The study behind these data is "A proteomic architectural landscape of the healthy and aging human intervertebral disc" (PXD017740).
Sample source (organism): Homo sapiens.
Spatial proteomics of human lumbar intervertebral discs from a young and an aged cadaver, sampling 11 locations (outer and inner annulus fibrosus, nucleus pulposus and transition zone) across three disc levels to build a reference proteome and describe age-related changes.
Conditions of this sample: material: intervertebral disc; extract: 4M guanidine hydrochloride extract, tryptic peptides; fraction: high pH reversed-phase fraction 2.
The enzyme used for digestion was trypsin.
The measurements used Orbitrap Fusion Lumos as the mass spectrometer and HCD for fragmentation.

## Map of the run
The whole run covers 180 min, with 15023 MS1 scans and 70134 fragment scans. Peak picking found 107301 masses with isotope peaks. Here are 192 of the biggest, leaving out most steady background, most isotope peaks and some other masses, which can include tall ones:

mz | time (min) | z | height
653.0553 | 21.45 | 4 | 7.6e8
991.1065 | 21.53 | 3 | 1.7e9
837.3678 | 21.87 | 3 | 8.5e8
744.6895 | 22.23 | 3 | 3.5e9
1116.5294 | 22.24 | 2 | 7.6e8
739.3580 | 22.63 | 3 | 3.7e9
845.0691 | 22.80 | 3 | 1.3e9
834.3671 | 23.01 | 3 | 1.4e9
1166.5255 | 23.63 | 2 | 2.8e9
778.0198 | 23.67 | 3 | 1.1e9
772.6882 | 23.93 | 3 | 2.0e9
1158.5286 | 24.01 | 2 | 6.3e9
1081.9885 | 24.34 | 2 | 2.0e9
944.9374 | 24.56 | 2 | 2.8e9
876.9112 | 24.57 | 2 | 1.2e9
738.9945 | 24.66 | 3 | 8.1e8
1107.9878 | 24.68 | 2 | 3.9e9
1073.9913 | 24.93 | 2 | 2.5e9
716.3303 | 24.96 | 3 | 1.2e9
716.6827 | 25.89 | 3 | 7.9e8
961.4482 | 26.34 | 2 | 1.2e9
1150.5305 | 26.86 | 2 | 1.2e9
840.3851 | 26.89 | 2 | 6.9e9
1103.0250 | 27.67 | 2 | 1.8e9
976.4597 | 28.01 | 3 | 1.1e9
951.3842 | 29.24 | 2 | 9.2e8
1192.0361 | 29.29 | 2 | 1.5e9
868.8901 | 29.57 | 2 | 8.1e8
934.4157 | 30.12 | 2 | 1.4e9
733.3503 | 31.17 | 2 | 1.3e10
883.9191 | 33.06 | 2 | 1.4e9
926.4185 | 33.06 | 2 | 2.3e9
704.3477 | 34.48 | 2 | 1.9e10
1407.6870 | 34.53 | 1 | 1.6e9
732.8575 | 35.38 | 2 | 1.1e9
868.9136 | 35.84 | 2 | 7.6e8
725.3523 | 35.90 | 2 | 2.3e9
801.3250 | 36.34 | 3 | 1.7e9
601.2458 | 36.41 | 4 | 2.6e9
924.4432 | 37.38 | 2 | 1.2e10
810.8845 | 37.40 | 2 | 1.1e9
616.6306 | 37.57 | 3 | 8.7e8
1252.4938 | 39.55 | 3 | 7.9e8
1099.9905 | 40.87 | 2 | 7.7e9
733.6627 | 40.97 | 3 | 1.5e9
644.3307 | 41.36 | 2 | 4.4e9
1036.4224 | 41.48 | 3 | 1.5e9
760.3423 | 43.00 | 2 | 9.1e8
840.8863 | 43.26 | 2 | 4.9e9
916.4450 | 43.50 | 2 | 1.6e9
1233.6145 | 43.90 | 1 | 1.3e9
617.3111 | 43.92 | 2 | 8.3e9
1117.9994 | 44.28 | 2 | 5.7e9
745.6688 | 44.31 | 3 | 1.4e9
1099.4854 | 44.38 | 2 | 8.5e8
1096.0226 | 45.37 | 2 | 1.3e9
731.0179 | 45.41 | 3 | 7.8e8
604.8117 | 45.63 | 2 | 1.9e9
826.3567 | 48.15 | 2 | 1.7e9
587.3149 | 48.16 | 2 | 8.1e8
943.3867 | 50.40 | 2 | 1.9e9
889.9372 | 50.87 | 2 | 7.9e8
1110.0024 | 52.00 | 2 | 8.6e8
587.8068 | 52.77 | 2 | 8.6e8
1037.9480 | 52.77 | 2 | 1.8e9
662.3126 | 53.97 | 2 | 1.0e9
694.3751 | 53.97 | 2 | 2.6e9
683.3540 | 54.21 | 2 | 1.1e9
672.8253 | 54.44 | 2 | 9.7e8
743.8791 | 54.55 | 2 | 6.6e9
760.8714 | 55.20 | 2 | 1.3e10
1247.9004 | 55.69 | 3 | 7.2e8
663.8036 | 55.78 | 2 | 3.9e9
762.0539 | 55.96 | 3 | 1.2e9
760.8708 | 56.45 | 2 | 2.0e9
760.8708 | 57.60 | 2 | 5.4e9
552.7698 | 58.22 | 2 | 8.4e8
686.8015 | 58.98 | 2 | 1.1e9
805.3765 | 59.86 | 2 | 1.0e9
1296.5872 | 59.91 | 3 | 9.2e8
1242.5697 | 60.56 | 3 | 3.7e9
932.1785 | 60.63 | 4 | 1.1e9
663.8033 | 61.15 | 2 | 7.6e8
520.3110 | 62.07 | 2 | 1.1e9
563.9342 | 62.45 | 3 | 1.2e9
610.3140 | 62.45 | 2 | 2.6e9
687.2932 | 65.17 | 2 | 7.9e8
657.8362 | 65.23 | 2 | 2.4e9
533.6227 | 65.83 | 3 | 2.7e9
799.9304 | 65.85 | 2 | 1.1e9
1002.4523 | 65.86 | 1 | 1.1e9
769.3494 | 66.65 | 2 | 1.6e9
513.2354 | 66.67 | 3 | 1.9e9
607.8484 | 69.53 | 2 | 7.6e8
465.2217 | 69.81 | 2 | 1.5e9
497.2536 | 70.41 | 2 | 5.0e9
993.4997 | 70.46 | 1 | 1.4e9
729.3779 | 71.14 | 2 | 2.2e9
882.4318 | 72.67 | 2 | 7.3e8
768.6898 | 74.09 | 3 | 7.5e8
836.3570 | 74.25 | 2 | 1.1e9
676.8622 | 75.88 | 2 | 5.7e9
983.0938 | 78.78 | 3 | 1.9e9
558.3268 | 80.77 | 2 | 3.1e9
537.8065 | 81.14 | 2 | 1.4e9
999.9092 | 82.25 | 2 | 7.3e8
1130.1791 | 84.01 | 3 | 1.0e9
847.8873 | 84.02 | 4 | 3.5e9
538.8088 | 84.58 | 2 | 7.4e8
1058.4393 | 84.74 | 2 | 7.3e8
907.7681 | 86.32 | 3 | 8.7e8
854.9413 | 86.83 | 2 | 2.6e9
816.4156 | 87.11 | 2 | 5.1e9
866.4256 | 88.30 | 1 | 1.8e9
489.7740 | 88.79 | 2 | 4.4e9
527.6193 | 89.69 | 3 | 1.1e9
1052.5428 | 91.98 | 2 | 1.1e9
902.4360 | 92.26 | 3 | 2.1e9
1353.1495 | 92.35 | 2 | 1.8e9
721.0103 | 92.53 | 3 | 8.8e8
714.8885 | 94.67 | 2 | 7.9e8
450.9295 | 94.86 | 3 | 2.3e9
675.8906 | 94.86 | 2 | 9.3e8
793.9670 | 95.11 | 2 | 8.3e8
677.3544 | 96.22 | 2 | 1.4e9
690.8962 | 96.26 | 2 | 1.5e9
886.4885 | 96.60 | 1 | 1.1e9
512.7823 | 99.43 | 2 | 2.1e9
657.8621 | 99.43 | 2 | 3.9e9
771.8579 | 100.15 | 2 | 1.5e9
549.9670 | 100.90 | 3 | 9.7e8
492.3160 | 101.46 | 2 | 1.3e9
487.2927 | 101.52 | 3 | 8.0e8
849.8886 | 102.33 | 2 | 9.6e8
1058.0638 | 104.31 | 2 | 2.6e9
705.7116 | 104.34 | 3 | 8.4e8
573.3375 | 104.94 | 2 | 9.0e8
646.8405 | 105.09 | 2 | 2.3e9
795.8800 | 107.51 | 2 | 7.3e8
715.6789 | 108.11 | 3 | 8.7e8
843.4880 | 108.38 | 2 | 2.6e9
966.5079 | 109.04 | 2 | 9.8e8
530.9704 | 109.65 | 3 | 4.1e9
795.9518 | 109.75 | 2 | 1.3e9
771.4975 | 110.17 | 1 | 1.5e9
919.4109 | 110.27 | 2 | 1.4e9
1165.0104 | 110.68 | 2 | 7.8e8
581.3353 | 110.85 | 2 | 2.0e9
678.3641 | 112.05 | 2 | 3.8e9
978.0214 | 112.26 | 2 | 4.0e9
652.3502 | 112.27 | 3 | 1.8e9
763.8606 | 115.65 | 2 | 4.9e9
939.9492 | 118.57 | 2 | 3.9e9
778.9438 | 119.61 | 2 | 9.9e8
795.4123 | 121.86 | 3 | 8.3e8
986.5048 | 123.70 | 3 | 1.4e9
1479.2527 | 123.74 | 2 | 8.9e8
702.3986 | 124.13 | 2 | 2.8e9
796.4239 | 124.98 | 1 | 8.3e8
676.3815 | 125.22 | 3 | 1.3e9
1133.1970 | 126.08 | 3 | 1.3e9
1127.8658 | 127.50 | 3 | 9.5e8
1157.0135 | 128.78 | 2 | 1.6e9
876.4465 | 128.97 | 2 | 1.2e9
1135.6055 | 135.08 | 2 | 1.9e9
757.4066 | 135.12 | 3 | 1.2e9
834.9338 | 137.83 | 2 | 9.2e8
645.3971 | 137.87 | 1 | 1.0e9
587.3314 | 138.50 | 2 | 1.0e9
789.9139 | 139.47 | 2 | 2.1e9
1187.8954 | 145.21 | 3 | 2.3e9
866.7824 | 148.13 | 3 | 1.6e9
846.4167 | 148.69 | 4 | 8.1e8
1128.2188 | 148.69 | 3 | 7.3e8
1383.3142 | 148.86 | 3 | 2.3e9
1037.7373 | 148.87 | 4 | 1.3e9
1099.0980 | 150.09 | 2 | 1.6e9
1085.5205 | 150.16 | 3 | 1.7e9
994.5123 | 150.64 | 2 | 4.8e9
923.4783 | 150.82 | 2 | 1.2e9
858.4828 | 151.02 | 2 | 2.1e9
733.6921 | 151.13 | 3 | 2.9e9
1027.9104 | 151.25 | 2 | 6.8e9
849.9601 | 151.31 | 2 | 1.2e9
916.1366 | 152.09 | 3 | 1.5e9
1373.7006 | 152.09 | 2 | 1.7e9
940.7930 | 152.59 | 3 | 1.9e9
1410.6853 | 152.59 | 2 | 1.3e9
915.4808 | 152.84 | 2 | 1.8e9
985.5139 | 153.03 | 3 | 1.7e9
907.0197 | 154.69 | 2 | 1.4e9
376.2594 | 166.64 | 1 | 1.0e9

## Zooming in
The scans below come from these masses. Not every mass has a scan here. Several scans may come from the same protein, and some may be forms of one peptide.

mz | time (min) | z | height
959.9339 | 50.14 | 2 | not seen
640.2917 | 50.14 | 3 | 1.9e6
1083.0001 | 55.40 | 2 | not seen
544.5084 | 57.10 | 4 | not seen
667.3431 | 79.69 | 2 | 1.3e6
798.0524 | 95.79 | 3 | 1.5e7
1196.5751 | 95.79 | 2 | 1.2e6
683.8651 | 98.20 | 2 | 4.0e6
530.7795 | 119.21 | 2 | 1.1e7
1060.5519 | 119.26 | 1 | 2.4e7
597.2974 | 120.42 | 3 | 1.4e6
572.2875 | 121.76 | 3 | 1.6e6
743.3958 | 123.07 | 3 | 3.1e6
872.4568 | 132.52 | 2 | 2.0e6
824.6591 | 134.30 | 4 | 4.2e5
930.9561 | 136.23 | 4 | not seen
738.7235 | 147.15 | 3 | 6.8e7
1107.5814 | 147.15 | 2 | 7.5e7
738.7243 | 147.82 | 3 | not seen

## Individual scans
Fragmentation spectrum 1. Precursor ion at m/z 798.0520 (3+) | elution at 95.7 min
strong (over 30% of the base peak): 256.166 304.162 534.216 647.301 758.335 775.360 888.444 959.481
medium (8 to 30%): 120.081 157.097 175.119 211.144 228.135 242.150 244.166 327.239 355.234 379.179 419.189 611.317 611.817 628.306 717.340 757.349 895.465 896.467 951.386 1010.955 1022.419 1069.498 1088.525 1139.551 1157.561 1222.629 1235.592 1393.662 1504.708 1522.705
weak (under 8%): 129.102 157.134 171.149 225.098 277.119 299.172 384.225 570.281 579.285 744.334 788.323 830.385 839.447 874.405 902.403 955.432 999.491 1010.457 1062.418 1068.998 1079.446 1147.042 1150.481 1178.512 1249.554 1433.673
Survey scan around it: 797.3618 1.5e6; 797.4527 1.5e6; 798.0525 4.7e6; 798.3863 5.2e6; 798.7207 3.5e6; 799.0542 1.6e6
Match: VGVVQYSHEGTFEAIQLDDER
Confidence in the match: 0.99
From: Collagen alpha-2(VI) chain (COL6A2, P12110)
Peak assignments: immonium F 120.081; a2 129.102; b2 157.097; y1 175.119; internal SH 225.098; internal VQ 228.135; internal IQ 242.150; b3 256.166; internal FE 277.119; y2 304.162; a4 327.239; b4 355.234; y6-H2O^2+ 379.179; internal GVVQ 384.225; y3 419.189; y4 534.216; b11-H2O^2+ 570.281; b11^2+ 579.285; y5 647.301; b13^2+ 717.340; y6-H2O 757.349; y6-NH3 758.335; y6 775.360; y14^2+ 830.385; y7 888.444; y16^2+ 955.432; y8 959.481; b9 999.491; y17-H2O^2+ 1010.457; y17-NH3^2+ 1010.955; y18^2+ 1068.998; y18^2+ M+1 1069.498; y9 1088.525; b11-H2O 1139.551; y20^2+ 1147.042; b11 1157.561; y10 1235.592; y12 1393.662; b13 1433.673; b14 1504.708; y13 1522.705

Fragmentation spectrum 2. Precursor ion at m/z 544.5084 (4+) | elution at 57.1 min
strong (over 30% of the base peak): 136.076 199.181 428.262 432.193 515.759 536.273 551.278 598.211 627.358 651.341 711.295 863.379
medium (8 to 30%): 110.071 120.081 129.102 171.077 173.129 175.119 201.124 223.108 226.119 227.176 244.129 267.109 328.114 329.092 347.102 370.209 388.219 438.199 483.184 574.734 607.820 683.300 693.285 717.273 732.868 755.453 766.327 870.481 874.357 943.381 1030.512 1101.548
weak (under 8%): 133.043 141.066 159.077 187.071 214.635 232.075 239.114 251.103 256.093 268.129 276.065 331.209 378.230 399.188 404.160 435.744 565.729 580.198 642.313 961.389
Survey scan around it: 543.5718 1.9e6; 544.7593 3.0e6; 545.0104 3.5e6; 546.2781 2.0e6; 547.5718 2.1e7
Match: HESEN[Deamidated]LYSIAC[Carbamidomethyl]DKPQQVR
Confidence in the match: 0.99
From: Collagen alpha-2(VI) chain (COL6A2, P12110)
Peak assignments: immonium H 110.071; immonium C(cam) 133.043; immonium Y 136.076; internal SI-CO 173.129; y1 175.119; internal SI 201.124; internal YS-CO 223.108; internal PQ 226.119; internal AC[Carbamidomethyl] 232.075; a2 239.114; internal DK 244.129; internal YS 251.103; b2 267.109; internal C[Carbamidomethyl]D 276.065; internal AC[Carbamidomethyl]D 347.102; y6^2+ 378.230; internal C[Carbamidomethyl]DK 404.160; internal SIAC[Carbamidomethyl] 432.193; y7^2+ 435.744; b4 483.184; y8^2+ 515.759; y9^2+ 551.278; b5-H2O 580.198; b5 598.211; y10^2+ 607.820; y5 627.358; y11^2+ 651.341; a6 683.300; b6-H2O 693.285; b6 711.295; y12^2+ 732.868; y6 755.453; b13-NH3^2+ 766.327; y7 870.481; b7 874.357; b8-H2O 943.381; b8 961.389; y8 1030.512; y9 1101.548

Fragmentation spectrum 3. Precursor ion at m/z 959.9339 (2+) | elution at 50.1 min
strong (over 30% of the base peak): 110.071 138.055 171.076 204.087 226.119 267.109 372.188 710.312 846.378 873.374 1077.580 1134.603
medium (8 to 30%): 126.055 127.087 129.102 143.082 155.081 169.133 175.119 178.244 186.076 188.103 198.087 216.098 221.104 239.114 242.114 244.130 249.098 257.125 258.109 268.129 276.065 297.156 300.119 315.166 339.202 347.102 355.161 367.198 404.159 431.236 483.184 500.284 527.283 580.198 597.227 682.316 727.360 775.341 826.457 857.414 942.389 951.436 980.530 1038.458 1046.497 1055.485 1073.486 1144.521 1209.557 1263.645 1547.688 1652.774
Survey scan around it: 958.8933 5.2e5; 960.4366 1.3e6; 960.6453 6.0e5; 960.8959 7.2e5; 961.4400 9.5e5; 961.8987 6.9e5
Match: HESENLYSIAC[Carbamidomethyl]DKPQQ
Confidence in the match: 0.99
From: Collagen alpha-2(VI) chain (COL6A2, P12110)
Peak assignments: immonium H 110.071; internal PQ 226.119; a2 239.114; internal DK 244.130; b2-H2O 249.098; y2-H2O 257.125; y2-NH3 258.109; b2 267.109; internal C[Carbamidomethyl]D 276.065; internal AC[Carbamidomethyl]D 347.102; y3-NH3 355.161; y3 372.188; internal C[Carbamidomethyl]DK 404.159; b4 483.184; y4 500.284; b5-NH3 580.198; b5 597.227; a6 682.316; b6 710.312; y6 775.341; y7 846.378; b7 873.374; b8-H2O 942.389; y9 1046.497; b9-H2O 1055.485; b9 1073.486; b10 1144.521; y10 1209.557; b13 1547.688

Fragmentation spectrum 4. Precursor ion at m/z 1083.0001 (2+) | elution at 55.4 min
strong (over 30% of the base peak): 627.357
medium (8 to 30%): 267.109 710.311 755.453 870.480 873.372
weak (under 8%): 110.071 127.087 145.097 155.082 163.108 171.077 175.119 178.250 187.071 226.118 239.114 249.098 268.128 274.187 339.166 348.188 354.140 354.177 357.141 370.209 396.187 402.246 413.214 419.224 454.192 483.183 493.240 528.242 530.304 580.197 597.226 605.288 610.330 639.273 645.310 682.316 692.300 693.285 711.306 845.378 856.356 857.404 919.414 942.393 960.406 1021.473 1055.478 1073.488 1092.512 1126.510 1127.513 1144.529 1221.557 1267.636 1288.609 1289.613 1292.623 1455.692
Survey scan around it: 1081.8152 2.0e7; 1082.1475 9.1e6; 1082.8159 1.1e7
Compared with scan 2, the neutral mass is about 10.02 Da lighter. Recurring here: that scan's b2, b4, y1, y5, y6 and y7.
Match: HESENLYSIAC[Trioxidation]DKPQQVR
Confidence in the match: 0.90
From: Collagen alpha-2(VI) chain (COL6A2, P12110)
Peak assignments: immonium H 110.071; y1 175.119; internal PQ 226.118; a2 239.114; b2-H2O 249.098; b2 267.109; y2 274.187; b3 354.140; internal PQQ 354.177; y3 402.246; b4 483.183; b9-H2O^2+ 528.242; y4 530.304; b5-NH3 580.197; b5 597.226; y5-NH3 610.330; y5 627.357; a6 682.316; b6-H2O 692.300; b6-NH3 693.285; b6 710.311; y6 755.453; a7 845.378; y7 870.480; b7 873.372; b8-H2O 942.393; b8 960.406; y8 1021.473; b9-H2O 1055.478; b9 1073.488; y9 1092.512; b10-H2O 1126.510; b10-H2O M+1 1127.513; b10 1144.529; y11 1292.623; y12 1455.692

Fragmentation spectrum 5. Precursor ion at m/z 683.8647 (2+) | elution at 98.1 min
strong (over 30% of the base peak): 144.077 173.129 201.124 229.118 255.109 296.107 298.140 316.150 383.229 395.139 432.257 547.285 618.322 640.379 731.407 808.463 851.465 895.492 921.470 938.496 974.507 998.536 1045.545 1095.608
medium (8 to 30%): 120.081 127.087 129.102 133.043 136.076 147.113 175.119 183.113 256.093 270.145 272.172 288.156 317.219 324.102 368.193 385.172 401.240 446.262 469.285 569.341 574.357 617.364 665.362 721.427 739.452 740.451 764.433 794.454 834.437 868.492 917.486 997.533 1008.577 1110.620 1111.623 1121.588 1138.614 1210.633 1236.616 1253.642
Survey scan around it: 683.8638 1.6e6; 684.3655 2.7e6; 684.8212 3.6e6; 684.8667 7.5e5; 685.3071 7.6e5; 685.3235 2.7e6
Match: IDSLSSFK[Carbamyl]EAVK
Confidence in the match: 0.90
From: Collagen alpha-2(VI) chain (COL6A2, P12110)
Peak assignments: immonium F 120.081; y1-H2O 129.102; y1 147.113; a2 201.124; b2 229.118; a3 288.156; b3-H2O 298.140; b3 316.150; y3 317.219; y4 446.262; y5 617.364; y11-H2O^2+ 618.322; y6 764.433; y7-NH3 834.437; y7 851.465; b8 921.470; y8 938.496; y10-NH3 1121.588; y10 1138.614; y11-NH3 1236.616; y11 1253.642

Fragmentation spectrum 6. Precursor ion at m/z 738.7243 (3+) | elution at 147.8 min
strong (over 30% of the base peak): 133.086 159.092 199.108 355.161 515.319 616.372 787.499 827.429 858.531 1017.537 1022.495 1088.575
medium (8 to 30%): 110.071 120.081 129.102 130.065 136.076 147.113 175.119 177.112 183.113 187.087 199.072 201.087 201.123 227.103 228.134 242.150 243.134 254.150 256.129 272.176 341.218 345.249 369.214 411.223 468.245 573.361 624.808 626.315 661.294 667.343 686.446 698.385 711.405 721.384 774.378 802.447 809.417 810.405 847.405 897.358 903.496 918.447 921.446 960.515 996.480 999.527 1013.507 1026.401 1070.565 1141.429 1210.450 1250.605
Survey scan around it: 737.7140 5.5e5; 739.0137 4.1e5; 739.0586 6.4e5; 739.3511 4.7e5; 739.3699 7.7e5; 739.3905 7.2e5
Match: EAVK[Carbamyl]NLEWIAGGTWTPSALK
Confidence in the match: 0.65
Other candidates: [Carbamyl]-EAVKNLEWIAGGTWTPSALK [0.05]; anything else [0.30]
The site of the modification is ambiguous.
From: Collagen alpha-2(VI) chain (COL6A2, P12110), if the peptide is right
Peak assignments (best match): y1-H2O 129.102; y1 147.113; immonium W 159.092; internal TP 199.108; b2 201.087; y4-NH3^2+ 201.123; internal NL 228.134; internal IAG 242.150; internal LE 243.134; internal PSA 256.129; internal PSAL 369.214; y5 515.319; y6 616.372; b6 698.385; y7 802.447; b7-H2O 809.417; b7-NH3 810.405; b7 827.429; y8 903.496; y9 960.515; b8-NH3 996.480; y10-H2O 999.527; b8 1013.507; y10 1017.537; y11-H2O 1070.565; y11 1088.575

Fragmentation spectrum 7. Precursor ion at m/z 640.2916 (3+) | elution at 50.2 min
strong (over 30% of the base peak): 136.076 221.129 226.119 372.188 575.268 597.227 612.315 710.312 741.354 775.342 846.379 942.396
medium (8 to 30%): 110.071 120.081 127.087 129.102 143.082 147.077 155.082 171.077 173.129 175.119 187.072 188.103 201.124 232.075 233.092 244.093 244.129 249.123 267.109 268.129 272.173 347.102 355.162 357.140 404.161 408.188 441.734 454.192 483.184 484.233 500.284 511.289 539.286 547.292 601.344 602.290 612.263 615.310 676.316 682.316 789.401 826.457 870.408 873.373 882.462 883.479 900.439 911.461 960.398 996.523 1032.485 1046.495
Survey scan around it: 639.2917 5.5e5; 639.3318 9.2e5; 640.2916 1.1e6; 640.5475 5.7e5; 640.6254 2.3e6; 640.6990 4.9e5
The same neutral mass as scan 3, at another charge and at about the same time. The peaks in common include scan 3's b5, b6, b7, y3, y4, y6, y7 and y9.
Match: HESENLYSIAC[Carbamidomethyl]DKPQQ
Confidence in the match: 0.99
From: Collagen alpha-2(VI) chain (COL6A2, P12110)
Peak assignments: immonium H 110.071; immonium Y 136.076; y1 147.077; internal SI-CO 173.129; internal SI 201.124; internal PQ 226.119; internal AC[Carbamidomethyl] 232.075; b4-H2O^2+ 233.092; internal EN 244.093; internal DK 244.129; b2 267.109; internal AC[Carbamidomethyl]D 347.102; y3-NH3 355.162; y3 372.188; internal C[Carbamidomethyl]DK 404.161; b4 483.184; y4 500.284; b5 597.227; y5 615.310; a6 682.316; b6 710.312; y6 775.342; y7 846.379; b7 873.373; b8-H2O 942.396; b8 960.398; y9 1046.495

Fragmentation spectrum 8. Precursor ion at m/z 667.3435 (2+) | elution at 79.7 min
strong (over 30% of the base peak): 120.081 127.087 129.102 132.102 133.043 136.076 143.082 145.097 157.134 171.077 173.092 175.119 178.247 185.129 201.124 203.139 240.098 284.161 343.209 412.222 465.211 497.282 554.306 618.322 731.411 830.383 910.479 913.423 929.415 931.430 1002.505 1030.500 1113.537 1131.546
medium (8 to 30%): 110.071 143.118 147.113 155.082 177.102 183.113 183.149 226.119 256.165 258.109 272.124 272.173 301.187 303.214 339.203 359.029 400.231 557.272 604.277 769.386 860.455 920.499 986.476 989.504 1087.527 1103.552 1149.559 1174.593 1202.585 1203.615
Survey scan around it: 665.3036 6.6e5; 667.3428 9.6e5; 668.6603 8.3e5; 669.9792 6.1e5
Match: ALC[Carbamidomethyl]DRDVTVTAI
Confidence in the match: 0.99
From: Collagen alpha-2(VI) chain (COL6A2, P12110)
Peak assignments: y1 132.102; immonium C(cam) 133.043; a2 157.134; b2 185.129; y2 203.139; b10-H2O^2+ 557.272; b7 830.383; b8-H2O 913.423; b8 931.430; a9 1002.505; b9 1030.500; a10 1103.552; b10-H2O 1113.537; b10 1131.546; y10 1149.559; a11 1174.593; b11 1202.585

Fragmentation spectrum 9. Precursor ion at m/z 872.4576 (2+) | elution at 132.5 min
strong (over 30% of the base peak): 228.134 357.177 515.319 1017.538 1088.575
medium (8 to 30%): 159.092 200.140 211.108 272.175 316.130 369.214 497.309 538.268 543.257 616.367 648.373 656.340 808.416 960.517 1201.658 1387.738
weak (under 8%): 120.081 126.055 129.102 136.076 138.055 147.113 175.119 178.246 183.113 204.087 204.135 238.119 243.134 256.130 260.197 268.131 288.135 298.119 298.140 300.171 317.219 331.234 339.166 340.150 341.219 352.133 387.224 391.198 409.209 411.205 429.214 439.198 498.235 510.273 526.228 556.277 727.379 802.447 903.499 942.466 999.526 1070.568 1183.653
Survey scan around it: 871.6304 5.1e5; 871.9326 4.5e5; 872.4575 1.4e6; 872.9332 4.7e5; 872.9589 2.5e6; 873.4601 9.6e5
Match: NLEWIAGGTWTPSALK
Confidence in the match: 0.99
From: Collagen alpha-2(VI) chain (COL6A2, P12110)
Peak assignments: y1-H2O 129.102; y1 147.113; immonium W 159.092; a2 200.140; b2-NH3 211.108; b2 228.134; internal PSA-H2O 238.119; internal LE 243.134; internal PSA 256.130; y2 260.197; internal WI-CO 272.175; internal TW 288.135; internal EW-H2O 298.119; internal WI 300.171; internal EW 316.130; y3 331.234; b3-H2O 339.166; b3-NH3 340.150; b3 357.177; internal PSAL 369.214; internal LEW-H2O 411.205; internal LEW 429.214; y5-H2O 497.309; y5 515.319; b4-NH3 526.228; b4 543.257; y6 616.367; b5 656.340; b6 727.379; y7 802.447; y8 903.499; b9 942.466; y9 960.517; y10-H2O 999.526; y10 1017.538; y11-H2O 1070.568; y11 1088.575; y12-H2O 1183.653; y12 1201.658; y13 1387.738

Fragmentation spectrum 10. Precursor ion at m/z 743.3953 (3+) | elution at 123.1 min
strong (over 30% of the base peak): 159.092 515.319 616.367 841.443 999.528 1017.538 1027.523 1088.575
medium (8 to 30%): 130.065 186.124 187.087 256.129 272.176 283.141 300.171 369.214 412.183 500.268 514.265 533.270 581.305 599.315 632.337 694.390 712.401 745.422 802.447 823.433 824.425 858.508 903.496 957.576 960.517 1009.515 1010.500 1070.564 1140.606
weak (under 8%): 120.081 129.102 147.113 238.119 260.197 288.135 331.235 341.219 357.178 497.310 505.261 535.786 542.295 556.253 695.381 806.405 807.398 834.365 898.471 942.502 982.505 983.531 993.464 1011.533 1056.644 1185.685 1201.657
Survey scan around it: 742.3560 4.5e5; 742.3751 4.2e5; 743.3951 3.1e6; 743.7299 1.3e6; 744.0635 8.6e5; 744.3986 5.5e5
Relative to scan 9, this peptide measures about 484.26 Da heavier. The peaks in common include scan 9's y5, y6, y7, y8, y9, y10, y11 and y12. Shifted by that mass: that scan's b2 to 712.401 (b6 here), b3 to 841.443 (b7 here), b4 to 1027.523 (b8 here), b5 to 1140.606 (b9 here).
Match: [Carbamidomethyl]-EAVKNLEWIAGGTWTPSALK
Confidence in the match: 0.65
Other candidates: anything else [0.35]
From: Collagen alpha-2(VI) chain (COL6A2, P12110), if the peptide is right
Peak assignments: y1-H2O 129.102; y1 147.113; immonium W 159.092; internal PSA-H2O 238.119; internal PSA 256.129; y2 260.197; internal TW 288.135; y6-NH3^2+ 300.171; y3 331.235; b3 357.178; internal PSAL 369.214; y5-H2O 497.310; y10-H2O^2+ 500.268; b8-H2O^2+ 505.261; b8^2+ 514.265; y5 515.319; y11-H2O^2+ 535.786; internal LEWI 542.295; b5-H2O 581.305; b5 599.315; y6 616.367; b6-H2O 694.390; b6 712.401; y7 802.447; b7-H2O 823.433; b7 841.443; y8 903.496; y9-H2O 942.502; y9 960.517; y10-H2O 999.528; b8-H2O 1009.515; b8-NH3 1010.500; y10 1017.538; b8 1027.523; y11-H2O 1070.564; y11 1088.575; b9 1140.606; y12 1201.657

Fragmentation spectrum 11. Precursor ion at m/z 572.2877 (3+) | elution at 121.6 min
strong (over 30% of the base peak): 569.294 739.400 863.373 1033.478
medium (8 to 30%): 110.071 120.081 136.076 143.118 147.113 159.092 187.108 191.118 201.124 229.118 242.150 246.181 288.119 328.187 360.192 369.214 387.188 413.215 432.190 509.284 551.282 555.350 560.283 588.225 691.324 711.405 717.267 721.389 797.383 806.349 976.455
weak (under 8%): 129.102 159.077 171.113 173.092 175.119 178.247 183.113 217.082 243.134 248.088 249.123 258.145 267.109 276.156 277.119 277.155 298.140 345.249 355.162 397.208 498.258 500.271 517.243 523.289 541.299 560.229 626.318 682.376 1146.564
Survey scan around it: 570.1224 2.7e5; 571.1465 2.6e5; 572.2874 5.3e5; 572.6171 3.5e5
Match: DVTVT[Dehydrated]AIGIGDMFHEK
Confidence in the match: 0.45
Other candidates: DVT[Dehydrated]VTAIGIGDMFHEK [0.25]; D[Dehydrated]VTVTAIGIGDMFHEK [0.20]; anything else [0.10]
The site of the modification is ambiguous.
From: Collagen alpha-2(VI) chain (COL6A2, P12110)
Peak assignments (best match): immonium H 110.071; immonium F 120.081; y1-H2O 129.102; internal IG-CO 143.118; y1 147.113; internal IG 171.113; internal VT[Dehydrated] 183.113; a2 187.108; internal VT 201.124; internal AIG 242.150; y2-H2O 258.145; internal HE 267.109; y2 276.156; b3-H2O 298.140; b4-H2O 397.208; y3 413.215; y7^2+ 432.190; b5 498.258; y9^2+ 517.243; a6 541.299; b6-H2O 551.282; y4 560.283; b6 569.294; b7 682.376; y5 691.324; a8 711.405; b8-H2O 721.389; b8 739.400; y6 806.349; y7 863.373; y8 976.455; y9 1033.478; y10 1146.564

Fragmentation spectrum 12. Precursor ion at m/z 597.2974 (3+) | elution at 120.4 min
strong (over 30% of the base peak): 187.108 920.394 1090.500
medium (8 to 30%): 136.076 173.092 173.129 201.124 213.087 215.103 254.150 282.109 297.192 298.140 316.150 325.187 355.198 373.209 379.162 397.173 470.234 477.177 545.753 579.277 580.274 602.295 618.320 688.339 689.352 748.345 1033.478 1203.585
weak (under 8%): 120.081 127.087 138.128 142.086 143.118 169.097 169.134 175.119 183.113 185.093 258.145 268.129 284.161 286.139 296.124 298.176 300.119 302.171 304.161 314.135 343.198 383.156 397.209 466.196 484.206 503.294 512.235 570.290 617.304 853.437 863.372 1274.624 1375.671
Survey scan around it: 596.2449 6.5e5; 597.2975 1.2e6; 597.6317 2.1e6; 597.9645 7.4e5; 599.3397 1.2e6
Match: DVTVTAIGIGDMFH[Carbamidomethyl]EK
Confidence in the match: 0.75
Other candidates: anything else [0.25]
From: Collagen alpha-2(VI) chain (COL6A2, P12110), if the peptide is right
Peak assignments: immonium F 120.081; internal TA 173.092; internal VT-CO 173.129; internal VT-H2O 183.113; a2 187.108; internal VT 201.124; b2 215.103; y2-H2O 258.145; internal TVT-H2O 284.161; internal IGD 286.139; b3-H2O 298.140; internal TVT 302.171; b3 316.150; internal TAIG 343.198; internal TVTA 373.209; b4-H2O 397.209; y3 470.234; y9^2+ 545.753; y10^2+ 602.295; y4 617.304; y12^2+ 688.339; y5 748.345; y6 863.372; y7 920.394; y8 1033.478; y9 1090.500; y10 1203.585; y11 1274.624; y12 1375.671

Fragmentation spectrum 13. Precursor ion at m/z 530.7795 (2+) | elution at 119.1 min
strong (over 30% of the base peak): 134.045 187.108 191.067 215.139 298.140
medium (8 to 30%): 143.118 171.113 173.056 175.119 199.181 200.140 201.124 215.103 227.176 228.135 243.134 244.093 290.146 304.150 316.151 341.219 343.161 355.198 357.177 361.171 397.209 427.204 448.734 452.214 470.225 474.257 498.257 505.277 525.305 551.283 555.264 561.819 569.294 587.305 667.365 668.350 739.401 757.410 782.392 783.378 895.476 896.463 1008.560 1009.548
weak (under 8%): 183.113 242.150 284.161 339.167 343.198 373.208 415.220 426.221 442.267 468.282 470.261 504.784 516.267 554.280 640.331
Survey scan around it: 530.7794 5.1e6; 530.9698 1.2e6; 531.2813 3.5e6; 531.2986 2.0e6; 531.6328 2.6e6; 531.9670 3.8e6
Match: DVTVTAIGIGD
Confidence in the match: 0.99
From: Collagen alpha-2(VI) chain (COL6A2, P12110)
Peak assignments: y1 134.045; internal IG-CO 143.118; internal IG 171.113; y2-H2O 173.056; internal VT-H2O 183.113; a2 187.108; y2 191.067; internal VT 201.124; b2 215.103; internal GIG 228.135; internal AIG 242.150; b3-H2O 298.140; y3 304.150; b3 316.151; internal IGIG 341.219; y4-H2O 343.161; internal TAIG 343.198; y4 361.171; internal TVTA 373.208; b4-H2O 397.209; b4 415.220; y5 474.257; b5-H2O 498.257; b5 516.267; b6-H2O 569.294; b6 587.305; b8-H2O 739.401; b8 757.410

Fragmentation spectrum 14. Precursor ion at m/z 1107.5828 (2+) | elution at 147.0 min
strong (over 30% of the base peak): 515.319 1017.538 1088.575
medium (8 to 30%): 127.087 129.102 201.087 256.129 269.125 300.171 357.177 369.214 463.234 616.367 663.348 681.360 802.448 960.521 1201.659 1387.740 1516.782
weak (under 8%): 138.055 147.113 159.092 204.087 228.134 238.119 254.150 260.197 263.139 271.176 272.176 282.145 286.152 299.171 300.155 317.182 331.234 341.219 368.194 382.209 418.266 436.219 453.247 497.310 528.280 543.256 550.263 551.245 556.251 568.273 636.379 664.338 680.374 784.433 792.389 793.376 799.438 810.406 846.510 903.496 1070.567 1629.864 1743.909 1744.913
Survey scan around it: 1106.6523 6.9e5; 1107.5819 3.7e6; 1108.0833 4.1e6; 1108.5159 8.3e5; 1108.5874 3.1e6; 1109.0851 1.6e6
Relative to scan 9, the neutral mass is about 470.25 Da heavier. The peaks in common include scan 9's y6, y7, y8, y9, y10, y11, y12 and y13.
Match: EAVK[Carbamyl]NLEWIAGGTWTPSALK
Confidence in the match: 0.90
From: Collagen alpha-2(VI) chain (COL6A2, P12110)
Peak assignments: y1-H2O 129.102; y1 147.113; immonium W 159.092; b2 201.087; internal NL 228.134; internal PSA-H2O 238.119; internal PSA 256.129; y2 260.197; internal VK[Carbamyl] 271.176; internal WI-CO 272.176; b3-H2O 282.145; internal K[Carbamyl]N 286.152; internal IAGG 299.171; b3 300.155; internal WI 300.171; y3 331.234; internal NLE 357.177; internal PSAL 369.214; y4 418.266; b4-H2O 453.247; y5-H2O 497.310; y5 515.319; internal K[Carbamyl]NLE 528.280; internal NLEW 543.256; b5-NH3 568.273; y6 616.367; b6-H2O 680.374; b6-NH3 681.360; y7-H2O 784.433; y7 802.448; b7-NH3 810.406; y8 903.496; y9 960.521; y10 1017.538; y11-H2O 1070.567; y11 1088.575; y12 1201.659; y13 1387.740; y14 1516.782; y15 1629.864; y16 1743.909; y16 M+1 1744.913

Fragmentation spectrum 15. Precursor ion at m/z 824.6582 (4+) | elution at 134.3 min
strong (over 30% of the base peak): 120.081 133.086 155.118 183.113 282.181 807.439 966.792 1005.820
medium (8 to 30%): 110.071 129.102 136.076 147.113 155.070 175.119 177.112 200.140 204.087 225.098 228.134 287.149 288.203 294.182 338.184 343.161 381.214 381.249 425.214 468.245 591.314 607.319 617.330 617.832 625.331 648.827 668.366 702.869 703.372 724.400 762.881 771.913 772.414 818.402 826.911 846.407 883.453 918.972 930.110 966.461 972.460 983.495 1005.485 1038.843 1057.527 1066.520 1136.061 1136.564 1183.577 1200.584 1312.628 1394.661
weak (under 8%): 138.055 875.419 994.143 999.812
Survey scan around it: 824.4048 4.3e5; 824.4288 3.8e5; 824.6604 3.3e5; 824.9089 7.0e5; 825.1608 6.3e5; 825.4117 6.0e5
Match: [Delta:H(2)C(2)]-VGVVQYSHEGTFEAIQLDDERIDSLSSFK
Confidence in the match: 0.85
Other candidates: anything else [0.15]
From: Collagen alpha-2(VI) chain (COL6A2, P12110)
Peak assignments: immonium H 110.071; immonium F 120.081; y1-H2O 129.102; immonium Y 136.076; y1 147.113; a2 155.118; b2 183.113; internal VQ-CO 200.140; internal SH 225.098; internal VQ 228.134; b3 282.181; y2 294.182; y3 381.214; b4 381.249; y4 468.245; y10^2+ 591.314; y11^2+ 648.827; y6 668.366; y13^2+ 762.881; y14-NH3^2+ 818.402; y14^2+ 826.911; y22^3+ 846.407; y23^3+ 875.419; y15^2+ 883.453; y16^2+ 918.972; y17^2+ 983.495; y26^3+ 1005.485; y26^3+ M+1 1005.820; y20^2+ 1136.061; y20^2+ M+1 1136.564; b11 1183.577; b21^2+ 1200.584; y23^2+ 1312.628

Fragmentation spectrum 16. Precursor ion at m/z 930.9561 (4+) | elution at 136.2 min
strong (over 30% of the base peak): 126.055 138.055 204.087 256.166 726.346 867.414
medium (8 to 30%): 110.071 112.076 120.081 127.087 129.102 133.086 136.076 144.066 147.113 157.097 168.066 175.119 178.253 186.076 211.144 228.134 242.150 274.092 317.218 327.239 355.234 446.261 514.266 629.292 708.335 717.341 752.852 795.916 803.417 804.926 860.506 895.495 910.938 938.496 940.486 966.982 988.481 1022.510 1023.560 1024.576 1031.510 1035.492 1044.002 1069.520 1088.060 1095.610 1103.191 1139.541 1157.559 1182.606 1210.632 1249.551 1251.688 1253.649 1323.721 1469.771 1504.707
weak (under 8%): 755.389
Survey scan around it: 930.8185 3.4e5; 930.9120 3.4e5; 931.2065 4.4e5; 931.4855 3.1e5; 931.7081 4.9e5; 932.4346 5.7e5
Match: VGVVQYSHEGTFEAIQLDDERIDSLSSFKEAVK with an aluminium ion in place of three protons (+23.958 Da); the site is not settled
Confidence in the match: 0.40
Other candidates: anything else [0.60]
From: Collagen alpha-2(VI) chain (COL6A2, P12110), if the peptide is right
Peak assignments: immonium H 110.071; immonium F 120.081; a2 129.102; immonium Y 136.076; y1 147.113; b2 157.097; b3 256.166; y3 317.218; a4 327.239; b4 355.234; y4 446.261; b13-H2O^2+ 708.335; b13^2+ 717.341; b14^2+ 752.852; y14^2+ 804.926; y8 895.495; y17^2+ 988.481; y18-NH3^2+ 1044.002; y10 1095.610; b11-H2O 1139.541; b11 1157.559; y11 1210.632; y12 1323.721; b14 1504.707

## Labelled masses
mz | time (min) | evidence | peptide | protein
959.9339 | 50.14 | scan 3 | HESENLYSIAC[Carbamidomethyl]DKPQQ | COL6A2
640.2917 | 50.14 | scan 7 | HESENLYSIAC[Carbamidomethyl]DKPQQ | COL6A2
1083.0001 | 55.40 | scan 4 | HESENLYSIAC[Trioxidation]DKPQQVR | COL6A2
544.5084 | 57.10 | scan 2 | HESEN[Deamidated]LYSIAC[Carbamidomethyl]DKPQQVR | COL6A2
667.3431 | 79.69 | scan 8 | ALC[Carbamidomethyl]DRDVTVTAI | COL6A2
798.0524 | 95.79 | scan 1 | VGVVQYSHEGTFEAIQLDDER | COL6A2
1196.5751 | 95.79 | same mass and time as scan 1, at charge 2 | VGVVQYSHEGTFEAIQLDDER | COL6A2
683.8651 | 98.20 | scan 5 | IDSLSSFK[Carbamyl]EAVK | COL6A2
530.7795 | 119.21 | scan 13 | DVTVTAIGIGD | COL6A2
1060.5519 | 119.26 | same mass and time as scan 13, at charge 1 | DVTVTAIGIGD | COL6A2
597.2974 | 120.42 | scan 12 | DVTVTAIGIGDMFH[Carbamidomethyl]EK (uncertain) | COL6A2, if the peptide is right
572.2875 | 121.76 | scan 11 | DVTVT[Dehydrated]AIGIGDMFHEK (site uncertain) | COL6A2
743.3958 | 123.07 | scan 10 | [Carbamidomethyl]-EAVKNLEWIAGGTWTPSALK (uncertain) | COL6A2, if the peptide is right
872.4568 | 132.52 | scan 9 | NLEWIAGGTWTPSALK | COL6A2
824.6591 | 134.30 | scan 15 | [Delta:H(2)C(2)]-VGVVQYSHEGTFEAIQLDDERIDSLSSFK | COL6A2
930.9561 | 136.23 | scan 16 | VGVVQYSHEGTFEAIQLDDERIDSLSSFKEAVK + an aluminium ion in place of three protons (+23.958 Da) (site open) (only a guess) | COL6A2, if the peptide is right
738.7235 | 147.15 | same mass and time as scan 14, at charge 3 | EAVK[Carbamyl]NLEWIAGGTWTPSALK | COL6A2
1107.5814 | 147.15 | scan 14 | EAVK[Carbamyl]NLEWIAGGTWTPSALK | COL6A2
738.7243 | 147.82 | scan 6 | EAVK[Carbamyl]NLEWIAGGTWTPSALK (uncertain) | COL6A2, if the peptide is right

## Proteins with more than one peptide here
- Scans 1, 2, 3, 4, 5, 7, 8, 9, 11, 13, 14 and 15: 10 peptides of Collagen alpha-2(VI) chain (COL6A2, P12110). These scans cover residues 660-708 and 746-784 of its 1019 residues. Scans 6, 10, 12 and 16 may belong here too.